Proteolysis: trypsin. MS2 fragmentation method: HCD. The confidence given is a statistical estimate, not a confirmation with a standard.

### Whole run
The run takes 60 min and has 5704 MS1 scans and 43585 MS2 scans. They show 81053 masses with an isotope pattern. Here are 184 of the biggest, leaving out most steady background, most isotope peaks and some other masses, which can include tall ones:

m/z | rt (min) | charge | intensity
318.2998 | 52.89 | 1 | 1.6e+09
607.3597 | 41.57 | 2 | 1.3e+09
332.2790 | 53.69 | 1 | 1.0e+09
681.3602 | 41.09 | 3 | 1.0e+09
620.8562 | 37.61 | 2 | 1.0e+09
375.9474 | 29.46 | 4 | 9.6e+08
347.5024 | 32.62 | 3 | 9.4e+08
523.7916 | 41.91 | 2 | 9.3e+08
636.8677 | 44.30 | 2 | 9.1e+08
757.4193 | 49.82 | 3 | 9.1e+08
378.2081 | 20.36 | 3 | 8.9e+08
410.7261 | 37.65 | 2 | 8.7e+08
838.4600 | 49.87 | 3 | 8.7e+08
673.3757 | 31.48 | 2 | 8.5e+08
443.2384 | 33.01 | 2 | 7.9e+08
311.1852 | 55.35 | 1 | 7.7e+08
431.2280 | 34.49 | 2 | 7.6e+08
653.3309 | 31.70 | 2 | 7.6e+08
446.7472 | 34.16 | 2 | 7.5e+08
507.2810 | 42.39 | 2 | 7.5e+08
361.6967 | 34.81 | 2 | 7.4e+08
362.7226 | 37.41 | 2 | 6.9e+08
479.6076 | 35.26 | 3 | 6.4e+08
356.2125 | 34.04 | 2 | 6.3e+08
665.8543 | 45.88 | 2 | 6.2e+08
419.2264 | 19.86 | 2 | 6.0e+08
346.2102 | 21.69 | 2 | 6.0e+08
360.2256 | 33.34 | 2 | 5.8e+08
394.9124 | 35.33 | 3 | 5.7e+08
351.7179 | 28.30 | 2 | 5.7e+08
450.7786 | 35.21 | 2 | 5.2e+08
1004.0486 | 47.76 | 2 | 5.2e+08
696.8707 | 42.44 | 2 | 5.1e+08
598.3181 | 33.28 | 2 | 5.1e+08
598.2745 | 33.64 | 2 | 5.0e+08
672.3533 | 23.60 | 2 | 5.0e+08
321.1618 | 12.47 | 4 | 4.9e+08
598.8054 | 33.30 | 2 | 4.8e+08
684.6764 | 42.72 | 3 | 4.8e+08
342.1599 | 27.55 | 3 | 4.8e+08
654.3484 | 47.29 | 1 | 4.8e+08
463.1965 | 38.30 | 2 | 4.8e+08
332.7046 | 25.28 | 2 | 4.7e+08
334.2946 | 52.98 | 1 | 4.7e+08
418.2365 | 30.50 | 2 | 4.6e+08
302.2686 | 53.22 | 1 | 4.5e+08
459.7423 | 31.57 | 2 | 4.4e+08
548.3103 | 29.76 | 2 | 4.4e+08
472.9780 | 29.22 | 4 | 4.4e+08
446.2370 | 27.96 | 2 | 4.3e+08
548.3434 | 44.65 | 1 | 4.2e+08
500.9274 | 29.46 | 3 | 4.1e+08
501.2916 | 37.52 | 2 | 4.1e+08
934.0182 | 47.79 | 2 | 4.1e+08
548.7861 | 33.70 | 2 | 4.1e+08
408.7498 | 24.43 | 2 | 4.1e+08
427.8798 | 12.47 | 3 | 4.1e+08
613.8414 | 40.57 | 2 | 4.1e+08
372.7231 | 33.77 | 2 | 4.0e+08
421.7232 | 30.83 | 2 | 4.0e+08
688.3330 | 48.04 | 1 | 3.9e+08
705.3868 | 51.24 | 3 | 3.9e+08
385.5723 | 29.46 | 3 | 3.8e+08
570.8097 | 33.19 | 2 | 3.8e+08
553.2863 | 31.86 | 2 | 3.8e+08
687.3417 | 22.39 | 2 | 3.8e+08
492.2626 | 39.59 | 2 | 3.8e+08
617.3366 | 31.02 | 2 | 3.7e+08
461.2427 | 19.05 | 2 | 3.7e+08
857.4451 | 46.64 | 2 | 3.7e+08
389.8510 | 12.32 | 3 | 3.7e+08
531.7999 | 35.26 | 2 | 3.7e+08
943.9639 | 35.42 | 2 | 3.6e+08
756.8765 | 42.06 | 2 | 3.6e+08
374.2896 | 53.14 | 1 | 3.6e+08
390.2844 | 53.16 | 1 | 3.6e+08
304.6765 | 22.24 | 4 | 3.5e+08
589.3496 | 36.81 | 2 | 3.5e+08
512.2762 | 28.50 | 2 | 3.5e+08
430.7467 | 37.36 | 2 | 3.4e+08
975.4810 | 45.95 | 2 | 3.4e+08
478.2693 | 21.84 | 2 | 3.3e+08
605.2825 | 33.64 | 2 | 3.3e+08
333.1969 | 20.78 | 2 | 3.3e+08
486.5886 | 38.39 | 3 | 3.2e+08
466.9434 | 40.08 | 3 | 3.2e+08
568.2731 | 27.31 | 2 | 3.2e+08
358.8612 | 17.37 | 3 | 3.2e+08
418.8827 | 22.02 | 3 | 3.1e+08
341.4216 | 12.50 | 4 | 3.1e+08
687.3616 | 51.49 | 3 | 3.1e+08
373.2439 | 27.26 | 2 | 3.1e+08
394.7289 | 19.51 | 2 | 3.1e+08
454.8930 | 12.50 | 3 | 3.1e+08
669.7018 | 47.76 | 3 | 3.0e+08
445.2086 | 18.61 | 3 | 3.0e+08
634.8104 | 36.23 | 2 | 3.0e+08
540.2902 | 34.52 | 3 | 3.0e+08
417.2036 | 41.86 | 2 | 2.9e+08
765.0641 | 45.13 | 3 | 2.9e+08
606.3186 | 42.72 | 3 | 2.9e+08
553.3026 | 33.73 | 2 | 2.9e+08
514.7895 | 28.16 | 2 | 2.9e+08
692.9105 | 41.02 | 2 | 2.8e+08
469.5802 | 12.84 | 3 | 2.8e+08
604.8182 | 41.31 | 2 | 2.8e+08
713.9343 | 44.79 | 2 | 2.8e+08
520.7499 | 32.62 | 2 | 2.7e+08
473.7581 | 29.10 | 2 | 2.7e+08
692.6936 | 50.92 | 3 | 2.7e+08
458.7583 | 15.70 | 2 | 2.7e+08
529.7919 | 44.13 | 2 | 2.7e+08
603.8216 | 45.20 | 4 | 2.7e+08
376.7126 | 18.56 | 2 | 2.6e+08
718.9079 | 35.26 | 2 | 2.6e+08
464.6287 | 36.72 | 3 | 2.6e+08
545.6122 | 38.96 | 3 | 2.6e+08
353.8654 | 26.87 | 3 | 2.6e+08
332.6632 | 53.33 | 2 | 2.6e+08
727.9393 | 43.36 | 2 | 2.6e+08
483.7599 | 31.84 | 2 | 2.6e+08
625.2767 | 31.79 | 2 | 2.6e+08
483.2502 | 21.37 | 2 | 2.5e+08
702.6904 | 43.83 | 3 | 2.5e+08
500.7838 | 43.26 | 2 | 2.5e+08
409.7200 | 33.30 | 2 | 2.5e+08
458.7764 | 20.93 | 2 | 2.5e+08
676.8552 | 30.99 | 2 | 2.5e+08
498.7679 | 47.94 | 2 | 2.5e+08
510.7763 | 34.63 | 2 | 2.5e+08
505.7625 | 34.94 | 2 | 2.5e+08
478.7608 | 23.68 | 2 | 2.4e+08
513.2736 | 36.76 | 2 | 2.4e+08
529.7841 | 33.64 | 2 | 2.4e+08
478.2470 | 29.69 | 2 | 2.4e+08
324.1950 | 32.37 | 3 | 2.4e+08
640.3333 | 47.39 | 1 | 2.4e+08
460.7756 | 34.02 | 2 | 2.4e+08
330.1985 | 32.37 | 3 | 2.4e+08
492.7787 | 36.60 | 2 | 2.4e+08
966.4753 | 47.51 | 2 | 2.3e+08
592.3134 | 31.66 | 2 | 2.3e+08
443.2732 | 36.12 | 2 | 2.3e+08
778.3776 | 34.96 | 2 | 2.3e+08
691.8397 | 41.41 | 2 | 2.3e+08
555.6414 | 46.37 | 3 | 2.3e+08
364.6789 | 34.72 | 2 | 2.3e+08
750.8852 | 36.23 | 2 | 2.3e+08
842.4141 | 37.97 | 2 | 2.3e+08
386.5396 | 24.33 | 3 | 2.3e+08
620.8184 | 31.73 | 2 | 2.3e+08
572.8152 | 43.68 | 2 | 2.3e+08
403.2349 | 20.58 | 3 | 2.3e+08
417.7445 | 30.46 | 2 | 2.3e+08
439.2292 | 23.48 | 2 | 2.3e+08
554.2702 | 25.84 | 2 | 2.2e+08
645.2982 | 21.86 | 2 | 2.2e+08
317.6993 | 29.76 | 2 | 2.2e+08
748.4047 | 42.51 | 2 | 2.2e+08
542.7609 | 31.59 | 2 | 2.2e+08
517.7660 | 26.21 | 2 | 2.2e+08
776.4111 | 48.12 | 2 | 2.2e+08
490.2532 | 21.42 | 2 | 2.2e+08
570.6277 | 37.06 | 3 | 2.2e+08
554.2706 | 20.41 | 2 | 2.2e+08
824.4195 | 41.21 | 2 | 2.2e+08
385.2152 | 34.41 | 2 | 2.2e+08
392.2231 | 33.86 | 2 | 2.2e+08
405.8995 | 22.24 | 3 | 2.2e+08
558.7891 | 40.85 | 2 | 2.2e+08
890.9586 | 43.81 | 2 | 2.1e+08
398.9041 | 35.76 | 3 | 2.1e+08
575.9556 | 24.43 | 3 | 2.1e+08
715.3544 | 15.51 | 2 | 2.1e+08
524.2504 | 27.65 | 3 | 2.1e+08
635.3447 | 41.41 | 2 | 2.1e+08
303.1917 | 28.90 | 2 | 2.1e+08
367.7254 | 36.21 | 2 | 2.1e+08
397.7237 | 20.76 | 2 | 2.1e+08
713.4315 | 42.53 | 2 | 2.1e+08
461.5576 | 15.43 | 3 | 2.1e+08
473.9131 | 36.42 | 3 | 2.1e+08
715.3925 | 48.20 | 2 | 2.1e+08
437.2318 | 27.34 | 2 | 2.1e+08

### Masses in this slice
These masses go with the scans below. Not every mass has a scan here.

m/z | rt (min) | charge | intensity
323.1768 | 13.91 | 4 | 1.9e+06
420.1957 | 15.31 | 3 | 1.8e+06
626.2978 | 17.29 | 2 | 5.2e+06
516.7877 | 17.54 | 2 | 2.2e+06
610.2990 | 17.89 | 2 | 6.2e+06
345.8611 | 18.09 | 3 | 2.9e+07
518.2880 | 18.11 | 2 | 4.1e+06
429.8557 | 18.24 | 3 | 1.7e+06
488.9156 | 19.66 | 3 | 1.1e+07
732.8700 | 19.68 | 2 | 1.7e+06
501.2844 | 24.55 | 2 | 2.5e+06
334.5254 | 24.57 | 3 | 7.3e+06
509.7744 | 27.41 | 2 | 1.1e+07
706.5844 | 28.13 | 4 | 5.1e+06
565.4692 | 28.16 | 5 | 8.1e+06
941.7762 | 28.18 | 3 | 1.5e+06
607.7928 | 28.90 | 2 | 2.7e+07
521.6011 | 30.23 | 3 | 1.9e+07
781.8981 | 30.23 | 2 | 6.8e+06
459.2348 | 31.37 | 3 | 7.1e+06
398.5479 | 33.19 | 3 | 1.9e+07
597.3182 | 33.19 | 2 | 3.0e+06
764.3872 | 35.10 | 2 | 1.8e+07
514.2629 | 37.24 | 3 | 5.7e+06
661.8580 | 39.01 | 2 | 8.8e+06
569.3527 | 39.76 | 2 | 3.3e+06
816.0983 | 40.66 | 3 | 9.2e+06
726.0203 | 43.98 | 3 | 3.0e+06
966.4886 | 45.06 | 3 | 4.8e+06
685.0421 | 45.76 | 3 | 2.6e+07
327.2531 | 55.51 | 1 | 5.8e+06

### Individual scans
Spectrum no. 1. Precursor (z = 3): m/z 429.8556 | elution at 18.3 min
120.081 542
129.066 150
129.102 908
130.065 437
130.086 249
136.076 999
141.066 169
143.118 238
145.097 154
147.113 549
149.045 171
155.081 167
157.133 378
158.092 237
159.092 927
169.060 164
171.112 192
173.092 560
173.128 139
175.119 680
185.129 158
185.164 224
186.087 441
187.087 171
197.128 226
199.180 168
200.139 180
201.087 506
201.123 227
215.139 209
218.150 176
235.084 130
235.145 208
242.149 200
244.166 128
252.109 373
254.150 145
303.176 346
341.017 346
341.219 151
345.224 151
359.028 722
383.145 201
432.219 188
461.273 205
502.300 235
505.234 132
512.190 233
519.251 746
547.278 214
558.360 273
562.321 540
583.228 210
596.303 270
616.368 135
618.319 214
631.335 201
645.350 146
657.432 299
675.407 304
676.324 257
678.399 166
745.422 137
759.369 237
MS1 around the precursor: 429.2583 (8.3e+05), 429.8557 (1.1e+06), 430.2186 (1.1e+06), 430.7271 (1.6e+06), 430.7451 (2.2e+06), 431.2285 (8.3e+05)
Fragment annotation:
m/z 158.09: y1-NH3
m/z 159.09: immonium W
m/z 175.12: y1
m/z 235.08: b2-NH3
m/z 252.11: b2
m/z 303.18: y2
m/z 383.15: b3
m/z 432.22: y3
m/z 512.19: b4
m/z 519.25: y4
m/z 583.23: b5
Proposed peptides:
* NHMEAWSEQR: high, 99%

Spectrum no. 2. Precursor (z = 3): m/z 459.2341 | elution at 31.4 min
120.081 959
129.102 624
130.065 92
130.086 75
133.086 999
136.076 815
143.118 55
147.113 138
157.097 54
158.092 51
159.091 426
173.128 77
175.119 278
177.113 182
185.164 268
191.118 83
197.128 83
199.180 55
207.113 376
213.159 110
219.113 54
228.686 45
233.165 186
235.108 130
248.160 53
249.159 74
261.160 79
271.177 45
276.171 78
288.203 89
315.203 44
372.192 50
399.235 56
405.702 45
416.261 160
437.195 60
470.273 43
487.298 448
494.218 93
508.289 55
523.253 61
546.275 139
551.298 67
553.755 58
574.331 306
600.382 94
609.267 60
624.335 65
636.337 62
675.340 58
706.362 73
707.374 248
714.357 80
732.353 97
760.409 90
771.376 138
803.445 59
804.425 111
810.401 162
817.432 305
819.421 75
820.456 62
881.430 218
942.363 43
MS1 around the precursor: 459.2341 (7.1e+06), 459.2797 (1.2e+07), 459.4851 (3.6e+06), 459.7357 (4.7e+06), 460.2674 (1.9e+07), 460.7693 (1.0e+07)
Fragment annotation:
m/z 120.08: immonium F
m/z 129.10: y1-H2O
m/z 130.09: y1-NH3
m/z 136.08: immonium Y
m/z 147.11: y1
m/z 207.11: a2
m/z 235.11: b2
m/z 405.70: y7++
m/z 624.34: y5
m/z 810.40: y7
m/z 881.43: y8
Proposed peptides:
* AYLFAGQ(+0.98)YDKAK: medium, 70%

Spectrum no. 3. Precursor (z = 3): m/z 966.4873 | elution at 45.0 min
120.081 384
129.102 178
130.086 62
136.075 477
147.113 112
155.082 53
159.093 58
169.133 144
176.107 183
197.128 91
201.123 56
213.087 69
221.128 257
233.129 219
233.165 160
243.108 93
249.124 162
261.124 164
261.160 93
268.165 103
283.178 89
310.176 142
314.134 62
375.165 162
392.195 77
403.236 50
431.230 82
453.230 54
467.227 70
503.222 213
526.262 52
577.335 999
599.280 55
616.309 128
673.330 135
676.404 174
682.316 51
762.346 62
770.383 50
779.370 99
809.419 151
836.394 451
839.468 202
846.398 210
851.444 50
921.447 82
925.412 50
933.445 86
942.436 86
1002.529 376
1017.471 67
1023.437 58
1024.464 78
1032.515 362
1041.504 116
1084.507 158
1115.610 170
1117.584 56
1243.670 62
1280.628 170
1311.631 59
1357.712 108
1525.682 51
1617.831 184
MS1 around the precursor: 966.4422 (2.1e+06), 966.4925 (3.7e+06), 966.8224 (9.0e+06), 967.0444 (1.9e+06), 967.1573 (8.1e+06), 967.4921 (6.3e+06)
Fragment annotation:
m/z 120.08: immonium F
m/z 129.10: y1-H2O
m/z 130.09: y1-NH3
m/z 136.08: immonium Y
m/z 147.11: y1
m/z 155.08: PG internal
m/z 169.13: PV-CO internal
m/z 197.13: PV internal
m/z 221.13: a2
m/z 233.13: YP-CO internal
m/z 243.11: NQ internal
m/z 249.12: b2
m/z 261.12: YP internal
m/z 268.17: PGL internal
m/z 283.18: PGK internal
m/z 310.18: y2
m/z 375.17: PYN internal
m/z 431.23: PGLY internal
m/z 503.22: PYNQ internal
m/z 526.26: PGKNE internal
m/z 577.34: y5
m/z 616.31: PYNQL internal
m/z 673.33: PGKNEF internal
m/z 676.40: y6
m/z 779.37: PYNQLY internal
m/z 809.42: y13++
m/z 839.47: y7
m/z 921.45: b8
m/z 1002.53: y8
m/z 1084.51: b9
m/z 1115.61: y9
m/z 1243.67: y10
m/z 1280.63: b11
m/z 1357.71: y11
m/z 1617.83: y13
Proposed peptides:
* FTPGKNEFYPVPYNQLYYVPGLYK: high, 99%

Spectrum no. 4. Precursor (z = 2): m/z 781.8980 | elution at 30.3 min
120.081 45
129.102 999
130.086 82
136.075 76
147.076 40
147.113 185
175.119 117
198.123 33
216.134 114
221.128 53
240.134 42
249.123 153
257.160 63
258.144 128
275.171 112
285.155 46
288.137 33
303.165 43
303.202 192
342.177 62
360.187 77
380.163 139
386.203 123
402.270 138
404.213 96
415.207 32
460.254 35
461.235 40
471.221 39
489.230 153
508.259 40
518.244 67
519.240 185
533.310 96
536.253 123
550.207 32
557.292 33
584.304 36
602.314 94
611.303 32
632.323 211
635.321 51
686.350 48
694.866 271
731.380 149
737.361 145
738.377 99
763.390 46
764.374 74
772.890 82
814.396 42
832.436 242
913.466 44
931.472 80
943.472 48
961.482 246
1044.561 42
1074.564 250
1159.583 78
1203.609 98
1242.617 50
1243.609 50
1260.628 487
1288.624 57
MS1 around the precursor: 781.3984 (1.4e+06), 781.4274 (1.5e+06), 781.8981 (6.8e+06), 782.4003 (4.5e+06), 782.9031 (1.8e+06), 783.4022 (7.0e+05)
Fragment annotation:
m/z 129.10: y1-H2O
m/z 130.09: y1-NH3
m/z 147.08: a2
m/z 147.11: y1
m/z 198.12: SK-H2O internal
m/z 216.13: SK internal
m/z 257.16: y2-H2O
m/z 258.14: y2-NH3
m/z 275.17: y2
m/z 285.16: b3-H2O
m/z 303.17: b3
m/z 342.18: b4-H2O
m/z 360.19: b4
m/z 386.20: y3-H2O
m/z 404.21: y3
m/z 461.24: a5
m/z 471.22: b5-H2O
m/z 489.23: b5
m/z 519.24: y4
m/z 584.30: b6-H2O
m/z 602.31: b6
m/z 632.32: y5
m/z 686.35: y12-NH3++
m/z 694.87: y12++
m/z 738.38: y13++
m/z 772.89: p-H2O++
m/z 814.40: b8-H2O
m/z 832.44: y7
m/z 913.47: b9-H2O
m/z 931.47: b9
m/z 943.47: y8-H2O
m/z 961.48: y8
m/z 1044.56: b10
m/z 1074.56: y9
m/z 1159.58: b11
m/z 1203.61: y10
m/z 1242.62: y11-H2O
m/z 1243.61: y11-NH3
m/z 1260.63: y11
m/z 1288.62: b12
Proposed peptides:
* SSKGELETVLDEQK: high, 99%

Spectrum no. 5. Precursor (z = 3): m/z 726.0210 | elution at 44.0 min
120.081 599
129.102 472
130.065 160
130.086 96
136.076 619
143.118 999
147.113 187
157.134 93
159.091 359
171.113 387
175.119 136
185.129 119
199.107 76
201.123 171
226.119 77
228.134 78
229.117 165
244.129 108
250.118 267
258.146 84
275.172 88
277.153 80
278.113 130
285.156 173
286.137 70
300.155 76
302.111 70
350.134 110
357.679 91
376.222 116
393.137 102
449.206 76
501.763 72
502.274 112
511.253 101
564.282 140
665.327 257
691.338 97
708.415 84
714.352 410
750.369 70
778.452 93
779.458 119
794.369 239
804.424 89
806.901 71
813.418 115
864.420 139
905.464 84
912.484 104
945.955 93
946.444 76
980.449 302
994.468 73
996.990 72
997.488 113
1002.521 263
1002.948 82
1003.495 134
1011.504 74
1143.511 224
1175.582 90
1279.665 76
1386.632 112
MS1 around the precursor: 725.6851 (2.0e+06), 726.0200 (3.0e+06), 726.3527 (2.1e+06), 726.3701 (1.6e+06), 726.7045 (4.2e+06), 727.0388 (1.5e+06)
Fragment annotation:
m/z 129.10: y1-H2O
m/z 130.09: y1-NH3
m/z 136.08: immonium Y
m/z 143.12: a2
m/z 147.11: y1
m/z 159.09: immonium W
m/z 171.11: b2
m/z 201.12: DL-CO internal
m/z 228.13: LN internal
m/z 229.12: DL internal
m/z 244.13: DK internal
m/z 250.12: NY-CO internal
m/z 258.15: y2-NH3
m/z 275.17: y2
m/z 278.11: NY internal
m/z 285.16: b3
m/z 376.22: y3
m/z 393.14: NYD internal
m/z 564.28: y5
m/z 665.33: y6
m/z 691.34: b11++
m/z 750.37: y12++
m/z 794.37: y7
m/z 806.90: y13++
m/z 864.42: y14++
m/z 945.96: y15++
m/z 980.45: y8
m/z 994.47: y16-NH3++
m/z 1143.51: y9
m/z 1386.63: y11
Proposed peptides:
* GLNYDLLDKYWETGMTQK with an M+1 precursor: high, 99%

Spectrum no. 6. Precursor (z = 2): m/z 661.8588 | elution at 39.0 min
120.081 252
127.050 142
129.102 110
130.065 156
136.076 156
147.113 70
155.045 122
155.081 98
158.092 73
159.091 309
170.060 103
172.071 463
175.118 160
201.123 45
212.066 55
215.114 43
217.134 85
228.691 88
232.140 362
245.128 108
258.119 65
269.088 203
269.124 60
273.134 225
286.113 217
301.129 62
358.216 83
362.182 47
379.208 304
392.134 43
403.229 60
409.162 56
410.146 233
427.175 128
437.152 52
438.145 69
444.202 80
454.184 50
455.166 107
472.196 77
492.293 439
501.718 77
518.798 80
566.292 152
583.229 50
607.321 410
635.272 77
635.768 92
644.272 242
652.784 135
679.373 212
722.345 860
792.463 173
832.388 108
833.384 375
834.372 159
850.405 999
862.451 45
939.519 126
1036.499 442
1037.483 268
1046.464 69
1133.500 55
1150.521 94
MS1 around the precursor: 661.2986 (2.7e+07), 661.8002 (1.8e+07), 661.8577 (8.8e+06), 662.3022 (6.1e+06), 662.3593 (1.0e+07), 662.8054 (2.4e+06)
Fragment annotation:
m/z 120.08: immonium F
m/z 129.10: y1-H2O
m/z 136.08: immonium Y
m/z 147.11: y1
m/z 155.08: b2-H2O
m/z 201.12: y2-NH3
m/z 269.12: b3-H2O
m/z 403.23: y4
m/z 518.80: y9++
m/z 566.29: y5
m/z 679.37: y6
m/z 792.46: y7
m/z 939.52: y8
Proposed peptides:
* ATNPFLIYNAAK: fairly high, 90%

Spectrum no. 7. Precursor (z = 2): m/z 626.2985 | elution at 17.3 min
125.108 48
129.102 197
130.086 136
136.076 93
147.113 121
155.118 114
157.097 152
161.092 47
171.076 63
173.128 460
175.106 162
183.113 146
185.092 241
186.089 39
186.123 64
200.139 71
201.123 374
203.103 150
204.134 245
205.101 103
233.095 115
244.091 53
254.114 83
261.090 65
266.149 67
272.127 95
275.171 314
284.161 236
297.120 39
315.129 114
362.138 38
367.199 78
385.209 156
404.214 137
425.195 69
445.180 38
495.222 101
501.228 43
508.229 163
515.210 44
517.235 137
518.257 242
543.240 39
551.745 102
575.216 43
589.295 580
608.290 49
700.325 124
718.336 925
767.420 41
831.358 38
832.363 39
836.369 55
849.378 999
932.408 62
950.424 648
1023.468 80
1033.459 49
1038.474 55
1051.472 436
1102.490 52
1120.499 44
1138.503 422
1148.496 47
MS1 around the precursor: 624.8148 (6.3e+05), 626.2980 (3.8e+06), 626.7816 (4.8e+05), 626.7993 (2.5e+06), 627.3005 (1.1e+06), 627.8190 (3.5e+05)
Fragment annotation:
m/z 129.10: y1-H2O
m/z 130.09: y1-NH3
m/z 147.11: y1
m/z 173.13: a2
m/z 175.11: TT-CO internal
m/z 183.11: b2-H2O
m/z 185.09: TT-H2O internal
m/z 186.09: AN internal
m/z 186.12: y2-H2O
m/z 201.12: b2
m/z 203.10: TT internal
m/z 204.13: y2
m/z 205.10: TM-CO internal
m/z 233.10: TM internal
m/z 244.09: NE internal
m/z 261.09: ME internal
m/z 275.17: y3
m/z 284.16: b3-H2O
m/z 297.12: EAN-H2O internal
m/z 315.13: EAN internal
m/z 362.14: TME internal
m/z 385.21: b4-H2O
m/z 404.21: y4
m/z 425.20: y8++
m/z 501.23: y5-NH3
m/z 517.24: y10-H2O++
m/z 518.26: y5
m/z 589.30: y6
m/z 700.33: y7-H2O
m/z 718.34: y7
m/z 831.36: b8-NH3
m/z 832.36: b8-NH3 13C
m/z 849.38: y8
m/z 932.41: y9-H2O
m/z 950.42: y9
m/z 1033.46: y10-H2O
m/z 1051.47: y10
m/z 1120.50: y11-H2O
m/z 1138.50: y11
Proposed peptides:
* LSTTMEANEAGK: high, 99%

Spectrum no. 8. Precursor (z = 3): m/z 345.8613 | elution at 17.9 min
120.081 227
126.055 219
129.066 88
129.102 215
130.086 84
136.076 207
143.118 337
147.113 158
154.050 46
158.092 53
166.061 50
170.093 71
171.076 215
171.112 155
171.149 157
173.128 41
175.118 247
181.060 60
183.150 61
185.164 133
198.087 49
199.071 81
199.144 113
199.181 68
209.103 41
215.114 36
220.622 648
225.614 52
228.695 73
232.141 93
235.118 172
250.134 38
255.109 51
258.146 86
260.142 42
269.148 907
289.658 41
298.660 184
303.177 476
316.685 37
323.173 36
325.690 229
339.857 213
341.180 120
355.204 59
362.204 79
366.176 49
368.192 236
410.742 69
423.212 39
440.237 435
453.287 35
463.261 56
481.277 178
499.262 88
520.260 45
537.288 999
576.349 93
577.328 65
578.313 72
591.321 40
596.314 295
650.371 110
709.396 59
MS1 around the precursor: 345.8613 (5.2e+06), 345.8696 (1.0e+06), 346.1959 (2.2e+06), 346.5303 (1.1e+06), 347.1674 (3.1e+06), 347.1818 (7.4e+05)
Fragment annotation:
m/z 129.07: AG internal
m/z 143.12: GI-CO internal
m/z 158.09: y1-NH3
m/z 171.11: GI internal
m/z 175.12: y1
m/z 198.09: b2-H2O
m/z 199.07: b2-NH3
m/z 209.10: HA internal
m/z 215.11: y2-NH3
m/z 220.62: y4++
m/z 232.14: y2
m/z 235.12: PH internal
m/z 255.11: b3-H2O
m/z 258.15: SGI internal
m/z 269.15: y5++
m/z 303.18: y3
m/z 325.69: y6++
m/z 339.86: p-H2O+++
m/z 368.19: b4-H2O
m/z 410.74: y8++
m/z 423.21: y4-NH3
m/z 440.24: y4
m/z 481.28: b5-H2O
m/z 520.26: y5-NH3
m/z 537.29: y5
m/z 650.37: y6
Proposed peptides:
* QSGILPHAGR: high, 98%

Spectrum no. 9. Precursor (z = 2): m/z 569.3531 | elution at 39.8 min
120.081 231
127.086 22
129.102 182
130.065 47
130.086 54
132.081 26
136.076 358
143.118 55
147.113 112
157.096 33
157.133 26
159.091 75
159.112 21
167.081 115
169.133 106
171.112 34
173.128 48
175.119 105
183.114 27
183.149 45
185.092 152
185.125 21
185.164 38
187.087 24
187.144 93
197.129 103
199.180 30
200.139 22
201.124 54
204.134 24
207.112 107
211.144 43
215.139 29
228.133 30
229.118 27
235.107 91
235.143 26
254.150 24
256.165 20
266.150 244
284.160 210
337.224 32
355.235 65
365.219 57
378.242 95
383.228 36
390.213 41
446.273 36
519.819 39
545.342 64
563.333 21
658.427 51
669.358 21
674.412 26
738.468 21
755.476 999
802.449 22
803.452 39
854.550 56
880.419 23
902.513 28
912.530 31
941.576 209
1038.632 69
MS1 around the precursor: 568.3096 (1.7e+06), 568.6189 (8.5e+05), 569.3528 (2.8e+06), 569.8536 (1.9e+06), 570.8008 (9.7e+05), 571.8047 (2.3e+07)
Fragment annotation:
m/z 157.10: PS-CO internal
m/z 167.08: PS-H2O internal
m/z 169.13: a2
m/z 173.13: SL-CO internal
m/z 175.12: y1
m/z 183.11: SL-H2O internal
m/z 183.15: PL-CO internal
m/z 185.09: PS internal
m/z 197.13: b2
m/z 201.12: SL internal
m/z 211.14: PL internal
m/z 256.17: a3
m/z 266.15: b3-H2O
m/z 284.16: b3
m/z 355.24: a4
m/z 365.22: b4-H2O
m/z 378.24: y7++
m/z 383.23: b4
m/z 446.27: y4
m/z 519.82: y10++
m/z 545.34: y5
m/z 658.43: y6
m/z 755.48: y7
m/z 854.55: y8
m/z 941.58: y9
m/z 1038.63: y10
Proposed peptides:
* VPSVPLVSLAR: high, 99%

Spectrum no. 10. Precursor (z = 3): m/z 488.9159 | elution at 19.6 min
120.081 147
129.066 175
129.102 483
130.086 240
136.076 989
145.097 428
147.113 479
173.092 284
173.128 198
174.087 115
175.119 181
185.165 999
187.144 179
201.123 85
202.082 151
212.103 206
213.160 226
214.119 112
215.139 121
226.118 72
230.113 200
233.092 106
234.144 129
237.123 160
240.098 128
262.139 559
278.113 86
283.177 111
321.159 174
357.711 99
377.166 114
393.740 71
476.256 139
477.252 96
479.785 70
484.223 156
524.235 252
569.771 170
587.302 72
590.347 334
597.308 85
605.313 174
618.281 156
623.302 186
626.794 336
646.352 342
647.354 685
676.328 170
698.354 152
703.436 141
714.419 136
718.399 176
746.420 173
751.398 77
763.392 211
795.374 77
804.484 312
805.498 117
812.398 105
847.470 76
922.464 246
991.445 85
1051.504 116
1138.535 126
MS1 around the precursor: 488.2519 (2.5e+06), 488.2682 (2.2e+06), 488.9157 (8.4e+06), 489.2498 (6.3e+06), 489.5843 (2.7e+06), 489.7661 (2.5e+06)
Fragment annotation:
m/z 120.08: immonium F
m/z 129.10: y1-H2O
m/z 130.09: y1-NH3
m/z 147.11: y1
m/z 185.17: a2
m/z 213.16: b2
m/z 262.14: y2
m/z 377.17: y3
m/z 524.24: y4
m/z 569.77: y10++
m/z 618.28: y11-NH3++
m/z 623.30: y5
m/z 626.79: y11++
m/z 676.33: y12++
m/z 751.40: y6
m/z 922.46: y8
m/z 1051.50: y9
m/z 1138.54: y10
Proposed peptides:
* IVNSEGNKVFDDK: high, 99%

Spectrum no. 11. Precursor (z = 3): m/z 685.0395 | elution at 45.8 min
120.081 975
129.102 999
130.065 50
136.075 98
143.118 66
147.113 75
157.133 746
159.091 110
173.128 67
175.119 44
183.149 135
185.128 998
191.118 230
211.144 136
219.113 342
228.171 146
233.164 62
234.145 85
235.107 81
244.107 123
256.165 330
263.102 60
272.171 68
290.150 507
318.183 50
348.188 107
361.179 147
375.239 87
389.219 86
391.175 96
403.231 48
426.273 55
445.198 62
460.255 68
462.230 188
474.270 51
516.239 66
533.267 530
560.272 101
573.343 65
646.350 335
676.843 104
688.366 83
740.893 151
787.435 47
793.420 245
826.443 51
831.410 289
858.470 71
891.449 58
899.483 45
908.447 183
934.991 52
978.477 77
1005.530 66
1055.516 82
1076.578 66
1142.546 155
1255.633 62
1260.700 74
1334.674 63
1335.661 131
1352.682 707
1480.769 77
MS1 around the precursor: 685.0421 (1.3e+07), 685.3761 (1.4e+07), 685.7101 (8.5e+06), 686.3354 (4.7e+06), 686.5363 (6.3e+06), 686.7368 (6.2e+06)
Fragment annotation:
m/z 120.08: immonium F
m/z 129.10: y1-H2O
m/z 147.11: y1
m/z 157.13: a2
m/z 183.15: PL-CO internal
m/z 185.13: b2
m/z 191.12: AF-CO internal
m/z 211.14: PL internal
m/z 219.11: AF internal
m/z 228.17: a3
m/z 234.15: y2
m/z 235.11: SF internal
m/z 256.17: b3
m/z 263.10: FD internal
m/z 290.15: AAF internal
m/z 318.18: FAV internal
m/z 348.19: y3
m/z 375.24: a4
m/z 389.22: AFAV internal
m/z 403.23: b4
m/z 426.27: KPLS internal
m/z 462.23: y4
m/z 474.27: b5
m/z 516.24: y5-NH3
m/z 533.27: y5
m/z 560.27: PLSFD internal
m/z 573.34: b6
m/z 646.35: y6
m/z 676.84: y12++
m/z 740.89: y13++
m/z 787.44: b15-H2O++
m/z 793.42: y7
m/z 899.48: y16++
m/z 908.45: y8
m/z 934.99: y17++
m/z 1055.52: y9
m/z 1142.55: y10
m/z 1255.63: y11
m/z 1260.70: b12
m/z 1334.67: y12-H2O
m/z 1335.66: y12-NH3
m/z 1352.68: y12
m/z 1480.77: y13
Proposed peptides:
* LAAFAVKPLSFDFLANNSK: high, 99%

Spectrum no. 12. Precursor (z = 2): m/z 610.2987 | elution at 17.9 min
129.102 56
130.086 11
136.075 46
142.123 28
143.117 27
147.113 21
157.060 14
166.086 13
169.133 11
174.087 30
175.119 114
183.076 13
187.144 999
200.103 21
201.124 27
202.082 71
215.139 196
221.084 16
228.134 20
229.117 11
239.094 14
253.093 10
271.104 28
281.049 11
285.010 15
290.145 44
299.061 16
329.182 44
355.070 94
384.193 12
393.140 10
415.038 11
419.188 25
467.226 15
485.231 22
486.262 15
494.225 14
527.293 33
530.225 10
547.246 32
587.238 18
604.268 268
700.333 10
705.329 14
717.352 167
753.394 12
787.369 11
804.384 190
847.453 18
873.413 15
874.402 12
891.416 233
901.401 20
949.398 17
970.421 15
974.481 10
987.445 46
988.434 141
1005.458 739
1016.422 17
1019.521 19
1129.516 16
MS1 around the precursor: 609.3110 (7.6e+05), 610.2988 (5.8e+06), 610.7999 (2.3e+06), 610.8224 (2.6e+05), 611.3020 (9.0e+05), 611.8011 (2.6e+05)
Fragment annotation:
m/z 174.09: NS-CO internal
m/z 175.12: y1
m/z 187.14: a2
m/z 201.12: SL internal
m/z 202.08: NS internal
m/z 215.14: b2
m/z 228.13: IN internal
m/z 290.15: y2
m/z 329.18: b3
m/z 419.19: y3
m/z 485.23: b5-H2O
m/z 494.23: y9-H2O++
m/z 530.23: y4-NH3
m/z 547.25: y4
m/z 587.24: y5-NH3
m/z 604.27: y5
m/z 717.35: y6
m/z 804.38: y7
m/z 873.41: y8-H2O
m/z 891.42: y8
m/z 987.45: y9-H2O
m/z 988.43: y9-NH3
m/z 1005.46: y9
Proposed peptides:
* TINSSLGQEDR: high, 99%

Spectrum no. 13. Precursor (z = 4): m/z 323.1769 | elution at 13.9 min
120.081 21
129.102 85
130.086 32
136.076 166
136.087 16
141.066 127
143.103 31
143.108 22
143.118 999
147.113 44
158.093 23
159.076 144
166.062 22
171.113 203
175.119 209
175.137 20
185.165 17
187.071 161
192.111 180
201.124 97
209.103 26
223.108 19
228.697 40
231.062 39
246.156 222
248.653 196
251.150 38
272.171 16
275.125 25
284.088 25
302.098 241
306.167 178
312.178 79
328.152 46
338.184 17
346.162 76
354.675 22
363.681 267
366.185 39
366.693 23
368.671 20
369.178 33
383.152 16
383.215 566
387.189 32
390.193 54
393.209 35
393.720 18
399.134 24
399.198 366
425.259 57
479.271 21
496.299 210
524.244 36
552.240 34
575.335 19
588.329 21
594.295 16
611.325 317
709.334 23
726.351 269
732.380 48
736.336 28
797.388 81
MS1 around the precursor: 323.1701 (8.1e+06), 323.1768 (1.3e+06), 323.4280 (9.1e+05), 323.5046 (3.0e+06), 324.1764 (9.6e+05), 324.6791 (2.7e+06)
Fragment annotation:
m/z 136.08: immonium Y
m/z 158.09: y1-NH3
m/z 175.12: y1
m/z 209.10: b2
m/z 312.18: y2
m/z 328.15: b3-H2O
m/z 338.18: y5++
m/z 346.16: b3
m/z 366.69: y6++
m/z 425.26: y3
m/z 588.33: y4
m/z 732.38: y6
Proposed peptides:
* AHHIVGSYIHR: fairly high, 90%

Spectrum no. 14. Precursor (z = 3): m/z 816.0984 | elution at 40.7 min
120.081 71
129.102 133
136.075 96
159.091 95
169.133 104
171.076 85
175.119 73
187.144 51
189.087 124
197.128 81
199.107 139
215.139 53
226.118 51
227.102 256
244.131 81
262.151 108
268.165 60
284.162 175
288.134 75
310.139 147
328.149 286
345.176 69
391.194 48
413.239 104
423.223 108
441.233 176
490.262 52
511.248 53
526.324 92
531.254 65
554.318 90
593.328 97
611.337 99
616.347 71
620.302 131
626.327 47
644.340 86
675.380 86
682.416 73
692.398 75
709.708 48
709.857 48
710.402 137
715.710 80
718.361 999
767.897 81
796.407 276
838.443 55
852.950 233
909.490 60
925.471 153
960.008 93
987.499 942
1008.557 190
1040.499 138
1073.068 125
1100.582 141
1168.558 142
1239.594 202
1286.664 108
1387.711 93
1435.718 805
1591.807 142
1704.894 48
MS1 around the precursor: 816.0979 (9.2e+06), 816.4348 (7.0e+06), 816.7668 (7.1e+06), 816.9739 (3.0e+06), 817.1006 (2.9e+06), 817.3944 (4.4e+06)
Fragment annotation:
m/z 136.08: immonium Y
m/z 169.13: VP-CO internal
m/z 171.08: b2-H2O
m/z 175.12: y1
m/z 187.14: TI-CO internal
m/z 189.09: b2
m/z 197.13: VP internal
m/z 199.11: PE-CO internal
m/z 215.14: TI internal
m/z 227.10: PE internal
m/z 262.15: y2
m/z 268.17: PVA internal
m/z 284.16: b3-H2O
m/z 310.14: PET-H2O internal
m/z 328.15: PET internal
m/z 391.19: y3
m/z 441.23: TIPE internal
m/z 490.26: y4
m/z 511.25: PVAQD internal
m/z 554.32: PETIL internal
m/z 611.34: PETILG internal
m/z 620.30: y11++
m/z 675.38: y6
m/z 715.71: y20+++
m/z 718.36: y13++
m/z 767.90: y14++
m/z 796.41: y15++
m/z 838.44: y7
m/z 852.95: y16++
m/z 909.49: y17++
m/z 925.47: y8
m/z 960.01: y18++
m/z 1040.50: y9
m/z 1073.07: y20++
m/z 1168.56: y10
m/z 1239.59: y11
m/z 1435.72: y13
m/z 1591.81: y15
m/z 1704.89: y16
Proposed peptides:
* STIPETILGVPVAQDSYGKVESR: high, 99%

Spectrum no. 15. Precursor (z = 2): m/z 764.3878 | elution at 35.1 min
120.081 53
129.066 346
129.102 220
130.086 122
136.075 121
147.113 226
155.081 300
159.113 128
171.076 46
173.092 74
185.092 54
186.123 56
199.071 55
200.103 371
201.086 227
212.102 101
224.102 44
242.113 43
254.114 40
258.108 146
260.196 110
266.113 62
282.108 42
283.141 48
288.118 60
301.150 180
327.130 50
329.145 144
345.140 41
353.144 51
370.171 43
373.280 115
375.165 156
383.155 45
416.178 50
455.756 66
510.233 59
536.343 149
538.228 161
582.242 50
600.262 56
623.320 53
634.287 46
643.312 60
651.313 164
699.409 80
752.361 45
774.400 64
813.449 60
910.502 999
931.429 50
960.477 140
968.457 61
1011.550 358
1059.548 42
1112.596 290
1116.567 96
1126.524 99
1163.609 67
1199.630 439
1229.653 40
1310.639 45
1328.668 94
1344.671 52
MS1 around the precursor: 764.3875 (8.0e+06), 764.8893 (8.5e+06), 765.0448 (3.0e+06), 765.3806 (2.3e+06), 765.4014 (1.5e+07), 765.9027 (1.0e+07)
Fragment annotation:
m/z 129.07: b2
m/z 129.10: y1-H2O
m/z 130.09: y1-NH3
m/z 136.08: immonium Y
m/z 147.11: y1
m/z 173.09: AE-CO internal
m/z 200.10: b3
m/z 201.09: AE internal
m/z 212.10: PN internal
m/z 258.11: GAE internal
m/z 260.20: y2
m/z 288.12: AES internal
m/z 301.15: a4
m/z 329.15: b4
m/z 345.14: GAES internal
m/z 373.28: y3
m/z 375.17: PNY internal
m/z 416.18: b5
m/z 455.76: y7++
m/z 536.34: y4
m/z 538.23: PNYY internal
m/z 600.26: b7-H2O
m/z 651.31: PNYYL internal
m/z 699.41: y5
m/z 813.45: y6
m/z 910.50: y7
m/z 1011.55: y8
m/z 1112.60: y9
m/z 1199.63: y10
m/z 1328.67: y11
Proposed peptides:
* AGAESTTPNYYLLK: high, 99%

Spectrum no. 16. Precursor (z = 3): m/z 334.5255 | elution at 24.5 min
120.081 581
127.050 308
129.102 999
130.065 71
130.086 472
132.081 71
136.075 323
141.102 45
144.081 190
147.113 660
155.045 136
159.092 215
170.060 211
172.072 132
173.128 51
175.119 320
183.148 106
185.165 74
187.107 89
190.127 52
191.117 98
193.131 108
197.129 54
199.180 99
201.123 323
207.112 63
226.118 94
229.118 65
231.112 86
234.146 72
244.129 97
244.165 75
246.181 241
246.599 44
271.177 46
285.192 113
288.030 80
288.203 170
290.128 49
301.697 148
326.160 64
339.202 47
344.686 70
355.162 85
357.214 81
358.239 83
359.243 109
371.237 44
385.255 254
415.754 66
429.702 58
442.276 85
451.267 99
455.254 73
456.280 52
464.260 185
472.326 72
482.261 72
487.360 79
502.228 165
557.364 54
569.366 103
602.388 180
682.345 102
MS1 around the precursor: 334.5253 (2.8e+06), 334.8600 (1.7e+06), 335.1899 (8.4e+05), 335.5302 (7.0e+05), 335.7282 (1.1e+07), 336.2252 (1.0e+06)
Fragment annotation:
m/z 129.10: y1-H2O
m/z 130.09: y1-NH3
m/z 147.11: y1
m/z 155.05: b2-NH3
m/z 172.07: b2
m/z 246.18: y2
m/z 301.70: y5++
m/z 357.21: LDK internal
m/z 358.24: y6++
m/z 415.75: y7++
m/z 456.28: DKLV internal
m/z 464.26: y8-NH3++
m/z 487.36: y4
m/z 602.39: y5
Proposed peptides:
* GNDLDKLVK: fairly high, 95%

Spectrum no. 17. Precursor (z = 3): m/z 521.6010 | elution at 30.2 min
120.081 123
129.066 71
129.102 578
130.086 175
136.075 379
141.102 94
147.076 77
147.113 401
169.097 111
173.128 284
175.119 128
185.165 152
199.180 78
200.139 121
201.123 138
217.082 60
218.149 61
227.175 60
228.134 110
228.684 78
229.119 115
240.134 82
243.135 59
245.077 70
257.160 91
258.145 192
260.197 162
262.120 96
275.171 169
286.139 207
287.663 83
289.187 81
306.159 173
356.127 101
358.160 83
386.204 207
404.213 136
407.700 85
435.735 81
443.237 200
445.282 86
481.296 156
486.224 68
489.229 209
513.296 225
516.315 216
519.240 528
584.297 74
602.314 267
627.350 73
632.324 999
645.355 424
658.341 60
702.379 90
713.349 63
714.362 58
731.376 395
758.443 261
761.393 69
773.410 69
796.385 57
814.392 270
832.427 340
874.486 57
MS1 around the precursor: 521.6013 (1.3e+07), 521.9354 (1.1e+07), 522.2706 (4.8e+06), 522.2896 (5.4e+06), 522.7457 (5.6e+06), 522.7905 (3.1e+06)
Same neutral mass as scan 4, in a different charge state and at about the same time. The peaks in common include that scan's b5, b6, y1, y2, y3, y4 and y5.
Fragment annotation:
m/z 129.10: y1-H2O
m/z 130.09: y1-NH3
m/z 147.08: a2
m/z 147.11: y1
m/z 173.13: TV-CO internal
m/z 201.12: TV internal
m/z 217.08: DE-CO internal
m/z 229.12: LD internal
m/z 243.14: EL internal
m/z 245.08: DE internal
m/z 257.16: y2-H2O
m/z 258.15: y2-NH3
m/z 275.17: y2
m/z 286.14: b3-NH3
m/z 358.16: LDE internal
m/z 386.20: y3-H2O
m/z 404.21: y3
m/z 407.70: b8-H2O++
m/z 489.23: b5
m/z 519.24: y4
m/z 584.30: b6-H2O
m/z 602.31: b6
m/z 632.32: y5
m/z 713.35: b7-H2O
m/z 714.36: y6-NH3
m/z 814.39: b8-H2O
Proposed peptides:
* SSKGELETVLDEQK: high, 99%

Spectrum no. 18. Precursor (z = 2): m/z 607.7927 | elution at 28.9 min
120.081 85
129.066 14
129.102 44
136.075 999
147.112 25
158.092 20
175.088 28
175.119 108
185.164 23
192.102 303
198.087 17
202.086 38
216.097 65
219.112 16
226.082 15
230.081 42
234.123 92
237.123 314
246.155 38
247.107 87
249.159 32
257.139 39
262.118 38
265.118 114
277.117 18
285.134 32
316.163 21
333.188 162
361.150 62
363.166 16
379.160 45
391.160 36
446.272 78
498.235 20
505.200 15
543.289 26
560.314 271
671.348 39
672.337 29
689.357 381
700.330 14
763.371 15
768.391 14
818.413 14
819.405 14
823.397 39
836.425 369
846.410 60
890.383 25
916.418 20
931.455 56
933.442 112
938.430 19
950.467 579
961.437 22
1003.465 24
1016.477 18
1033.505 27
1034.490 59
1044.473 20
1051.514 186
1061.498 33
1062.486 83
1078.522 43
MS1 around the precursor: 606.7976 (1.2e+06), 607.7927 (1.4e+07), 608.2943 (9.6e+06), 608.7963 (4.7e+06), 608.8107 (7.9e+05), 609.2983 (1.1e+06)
Fragment annotation:
m/z 120.08: immonium F
m/z 136.08: immonium Y
m/z 158.09: y1-NH3
m/z 175.12: y1
m/z 198.09: TN-H2O internal
m/z 216.10: TN internal
m/z 234.12: NF-CO internal
m/z 237.12: a2
m/z 246.16: y2
m/z 247.11: b2-H2O
m/z 262.12: NF internal
m/z 265.12: b2
m/z 277.12: FE internal
m/z 316.16: y3-NH3
m/z 333.19: y3
m/z 361.15: b3-H2O
m/z 363.17: TNF internal
m/z 379.16: b3
m/z 391.16: NFE internal
m/z 446.27: y4
m/z 505.20: NFEN internal
m/z 543.29: y5-NH3
m/z 560.31: y5
m/z 671.35: y6-H2O
m/z 672.34: y6-NH3
m/z 689.36: y6
m/z 818.41: y7-H2O
m/z 819.41: y7-NH3
m/z 836.43: y7
m/z 933.44: y8-NH3
m/z 950.47: y8
m/z 1033.51: y9-H2O
m/z 1034.49: y9-NH3
m/z 1051.51: y9
Proposed peptides:
* YTNFENISAR: high, 99%

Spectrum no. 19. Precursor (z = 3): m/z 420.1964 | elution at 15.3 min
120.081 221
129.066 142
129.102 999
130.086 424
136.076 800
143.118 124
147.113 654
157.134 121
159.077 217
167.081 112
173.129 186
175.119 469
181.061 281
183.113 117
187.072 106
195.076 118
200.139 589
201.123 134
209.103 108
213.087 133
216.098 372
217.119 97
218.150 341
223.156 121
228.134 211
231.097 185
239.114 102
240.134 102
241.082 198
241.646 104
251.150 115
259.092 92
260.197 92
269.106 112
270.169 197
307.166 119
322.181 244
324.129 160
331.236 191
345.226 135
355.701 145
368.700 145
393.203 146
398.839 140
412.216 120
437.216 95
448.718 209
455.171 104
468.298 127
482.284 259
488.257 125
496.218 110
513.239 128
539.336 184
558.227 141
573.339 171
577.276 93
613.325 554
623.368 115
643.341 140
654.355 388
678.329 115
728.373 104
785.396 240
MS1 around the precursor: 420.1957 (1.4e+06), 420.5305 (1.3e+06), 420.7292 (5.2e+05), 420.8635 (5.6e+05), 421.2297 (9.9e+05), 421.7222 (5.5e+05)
Fragment annotation:
m/z 129.10: y1-H2O
m/z 130.09: y1-NH3
m/z 147.11: y1
m/z 200.14: y2-H2O
m/z 201.12: y2-NH3
m/z 216.10: b2
m/z 218.15: y2
m/z 270.17: y5++
m/z 324.13: DAH internal
m/z 331.24: y3
m/z 393.20: y7++
m/z 437.22: DAHL internal
m/z 448.72: y8-H2O++
m/z 455.17: MDAH internal
m/z 468.30: y4
m/z 513.24: y9-H2O++
m/z 539.34: y5
m/z 577.28: y10-H2O++
m/z 654.36: y6
m/z 785.40: y7
Proposed peptides:
* SQEEMDAHLAK: fairly high, 85%
* SQEEMDAHIAK: very low, 15%
These differ only by I and L, which have the same mass.

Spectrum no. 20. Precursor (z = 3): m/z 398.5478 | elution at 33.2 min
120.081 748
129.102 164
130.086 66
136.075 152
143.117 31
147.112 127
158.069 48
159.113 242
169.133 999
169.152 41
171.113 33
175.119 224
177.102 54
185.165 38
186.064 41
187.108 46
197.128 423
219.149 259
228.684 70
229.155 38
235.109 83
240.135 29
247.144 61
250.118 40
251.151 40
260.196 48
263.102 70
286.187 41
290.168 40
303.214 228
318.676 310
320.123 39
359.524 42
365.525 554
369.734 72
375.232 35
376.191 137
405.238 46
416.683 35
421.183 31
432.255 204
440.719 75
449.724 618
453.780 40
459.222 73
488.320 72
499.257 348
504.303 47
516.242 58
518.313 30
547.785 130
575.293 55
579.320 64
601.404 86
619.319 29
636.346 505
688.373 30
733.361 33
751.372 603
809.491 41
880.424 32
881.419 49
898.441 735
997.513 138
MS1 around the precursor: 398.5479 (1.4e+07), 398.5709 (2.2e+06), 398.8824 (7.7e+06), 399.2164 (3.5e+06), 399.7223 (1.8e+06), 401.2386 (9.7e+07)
Fragment annotation:
m/z 120.08: immonium F
m/z 169.13: a2
m/z 175.12: y1
m/z 197.13: b2
m/z 219.15: VF-CO internal
m/z 235.11: FD-CO internal
m/z 247.14: VF internal
m/z 263.10: FD internal
m/z 286.19: y2-NH3
m/z 290.17: y4++
m/z 303.21: y2
m/z 318.68: y5++
m/z 320.12: FDG internal
m/z 365.53: y9+++
m/z 376.19: y6++
m/z 432.26: y3
m/z 440.72: y7-H2O++
m/z 449.72: y7++
m/z 459.22: PVFD internal
m/z 499.26: y8++
m/z 516.24: PVFDG internal
m/z 547.79: y9++
m/z 579.32: y4
m/z 619.32: y5-NH3
m/z 636.35: y5
m/z 733.36: y6-H2O
m/z 751.37: y6
m/z 880.42: y7-H2O
m/z 881.42: y7-NH3
m/z 898.44: y7
m/z 997.51: y8
Proposed peptides:
* VPVFDGFEKR: high, 99%

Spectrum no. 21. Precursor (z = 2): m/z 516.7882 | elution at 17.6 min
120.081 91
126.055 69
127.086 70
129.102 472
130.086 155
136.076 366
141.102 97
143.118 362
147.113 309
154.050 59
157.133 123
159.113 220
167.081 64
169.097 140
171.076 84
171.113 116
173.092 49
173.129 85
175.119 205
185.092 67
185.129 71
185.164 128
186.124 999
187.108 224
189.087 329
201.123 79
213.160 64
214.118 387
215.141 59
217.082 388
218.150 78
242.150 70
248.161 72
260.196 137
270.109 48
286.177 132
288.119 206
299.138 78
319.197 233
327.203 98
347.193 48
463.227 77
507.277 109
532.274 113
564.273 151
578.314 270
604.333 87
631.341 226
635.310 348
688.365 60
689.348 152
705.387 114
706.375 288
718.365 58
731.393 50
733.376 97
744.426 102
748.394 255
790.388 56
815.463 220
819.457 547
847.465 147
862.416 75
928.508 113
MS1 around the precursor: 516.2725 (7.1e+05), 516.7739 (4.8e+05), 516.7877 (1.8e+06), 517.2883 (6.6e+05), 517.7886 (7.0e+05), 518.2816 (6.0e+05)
Fragment annotation:
m/z 129.10: y1-H2O
m/z 130.09: y1-NH3
m/z 147.11: y1
m/z 186.12: a2
m/z 214.12: b2
m/z 248.16: y2
m/z 319.20: y3
m/z 327.20: b3
m/z 507.28: y5
m/z 578.31: y6
m/z 688.37: y7-H2O
m/z 689.35: y7-NH3
m/z 706.38: y7
m/z 819.46: y8
Proposed peptides:
* NVLQASTATK: high, 98%

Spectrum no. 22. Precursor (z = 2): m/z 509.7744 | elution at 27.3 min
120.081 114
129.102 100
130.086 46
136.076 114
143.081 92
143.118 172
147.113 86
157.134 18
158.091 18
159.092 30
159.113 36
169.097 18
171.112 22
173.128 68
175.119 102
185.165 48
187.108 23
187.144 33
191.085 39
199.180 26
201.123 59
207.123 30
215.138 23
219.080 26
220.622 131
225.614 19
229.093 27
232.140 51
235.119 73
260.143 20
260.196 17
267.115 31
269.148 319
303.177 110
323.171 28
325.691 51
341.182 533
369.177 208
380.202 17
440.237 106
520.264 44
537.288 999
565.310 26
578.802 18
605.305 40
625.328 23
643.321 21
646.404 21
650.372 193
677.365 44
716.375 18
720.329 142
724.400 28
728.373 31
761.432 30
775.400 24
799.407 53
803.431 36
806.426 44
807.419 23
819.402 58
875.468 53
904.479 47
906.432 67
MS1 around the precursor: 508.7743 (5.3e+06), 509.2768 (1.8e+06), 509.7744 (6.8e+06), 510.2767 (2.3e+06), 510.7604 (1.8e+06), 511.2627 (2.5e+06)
Against scan 8, the neutral mass is about 17.03 Da lighter. Recurring here: that scan's y1, y2, y3, y4, y5, y5++, y6 and y6++.
Fragment annotation:
m/z 143.12: GI-CO internal
m/z 158.09: y1-NH3
m/z 171.11: GI internal
m/z 175.12: y1
m/z 207.12: PH-CO internal
m/z 232.14: y2
m/z 235.12: PH internal
m/z 269.15: y5++
m/z 303.18: y3
m/z 325.69: y6++
m/z 341.18: a4
m/z 369.18: b4
m/z 440.24: y4
m/z 520.26: y5-NH3
m/z 537.29: y5
m/z 650.37: y6
m/z 716.38: b7
Proposed peptides:
* (-17.03)-QSGILPHAGR: fairly high, 90%

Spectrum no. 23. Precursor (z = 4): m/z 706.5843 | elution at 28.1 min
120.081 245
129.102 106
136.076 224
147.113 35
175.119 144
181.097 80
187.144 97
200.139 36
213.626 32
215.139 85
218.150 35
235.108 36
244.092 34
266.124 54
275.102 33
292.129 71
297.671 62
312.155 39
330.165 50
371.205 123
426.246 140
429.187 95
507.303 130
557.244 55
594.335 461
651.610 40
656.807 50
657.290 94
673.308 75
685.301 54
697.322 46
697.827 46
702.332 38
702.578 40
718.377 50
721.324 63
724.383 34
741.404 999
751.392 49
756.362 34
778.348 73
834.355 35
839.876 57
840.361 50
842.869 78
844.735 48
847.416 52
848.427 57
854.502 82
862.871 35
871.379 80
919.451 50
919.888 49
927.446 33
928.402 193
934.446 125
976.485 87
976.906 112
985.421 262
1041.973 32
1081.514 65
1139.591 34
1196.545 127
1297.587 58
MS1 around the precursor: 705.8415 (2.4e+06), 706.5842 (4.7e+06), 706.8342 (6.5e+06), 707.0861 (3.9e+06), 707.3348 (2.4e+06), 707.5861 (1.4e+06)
Fragment annotation:
m/z 120.08: immonium F
m/z 136.08: immonium Y
m/z 175.12: y1
m/z 235.11: FS internal
m/z 244.09: EN internal
m/z 266.12: QH internal
m/z 275.10: b2-NH3
m/z 292.13: b2
m/z 297.67: y5++
m/z 371.21: y6++
m/z 429.19: b3
m/z 507.30: y4
m/z 557.24: b4
m/z 594.34: y5
m/z 656.81: b11++
m/z 657.29: b17+++
m/z 685.30: b5
m/z 702.33: p-NH3++++
m/z 702.58: p-NH3++++ 13C
m/z 721.32: b12++
m/z 724.38: y6-NH3
m/z 741.40: y6
m/z 756.36: y13++
m/z 778.35: b13++
m/z 834.36: b14-NH3++
m/z 842.87: b14++
m/z 844.74: y22+++
m/z 862.87: b15-NH3++
m/z 871.38: b15++
m/z 919.89: b16-NH3++
m/z 927.45: b8
m/z 928.40: b16++
m/z 976.91: b17-NH3++
m/z 985.42: b17++
m/z 1041.97: b18++
m/z 1139.59: y10
Proposed peptides:
* YQHQQGGKQEQENEGNNIFSGFKR: high, 99%

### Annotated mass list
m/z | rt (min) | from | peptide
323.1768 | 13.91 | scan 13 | AHHIVGSYIHR
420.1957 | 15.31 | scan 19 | SQEEMDAHLAK
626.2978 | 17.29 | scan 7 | LSTTMEANEAGK
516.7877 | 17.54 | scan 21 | NVLQASTATK
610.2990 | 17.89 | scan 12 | TINSSLGQEDR
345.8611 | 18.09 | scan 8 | QSGILPHAGR
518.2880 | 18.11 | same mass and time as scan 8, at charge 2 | QSGILPHAGR
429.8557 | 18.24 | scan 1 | NHMEAWSEQR
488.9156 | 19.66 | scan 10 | IVNSEGNKVFDDK
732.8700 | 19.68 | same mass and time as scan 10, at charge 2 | IVNSEGNKVFDDK
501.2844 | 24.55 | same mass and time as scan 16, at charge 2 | GNDLDKLVK
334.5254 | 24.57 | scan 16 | GNDLDKLVK
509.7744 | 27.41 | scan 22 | (-17.03)-QSGILPHAGR
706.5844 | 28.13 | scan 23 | YQHQQGGKQEQENEGNNIFSGFKR
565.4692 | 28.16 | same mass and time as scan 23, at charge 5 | YQHQQGGKQEQENEGNNIFSGFKR
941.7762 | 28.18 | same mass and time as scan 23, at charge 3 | YQHQQGGKQEQENEGNNIFSGFKR
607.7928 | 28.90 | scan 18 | YTNFENISAR
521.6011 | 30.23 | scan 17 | SSKGELETVLDEQK
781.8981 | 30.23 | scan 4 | SSKGELETVLDEQK
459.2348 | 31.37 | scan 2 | AYLFAGQ(+0.98)YDKAK (uncertain)
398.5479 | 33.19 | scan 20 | VPVFDGFEKR
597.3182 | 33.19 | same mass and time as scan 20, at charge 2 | VPVFDGFEKR
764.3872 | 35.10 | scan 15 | AGAESTTPNYYLLK
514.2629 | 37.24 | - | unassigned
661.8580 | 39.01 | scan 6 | ATNPFLIYNAAK
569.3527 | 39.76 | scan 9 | VPSVPLVSLAR
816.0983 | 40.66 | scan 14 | STIPETILGVPVAQDSYGKVESR
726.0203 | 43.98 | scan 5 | GLNYDLLDKYWETGMTQK with an M+1 precursor
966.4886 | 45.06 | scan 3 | FTPGKNEFYPVPYNQLYYVPGLYK
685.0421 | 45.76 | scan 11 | LAAFAVKPLSFDFLANNSK
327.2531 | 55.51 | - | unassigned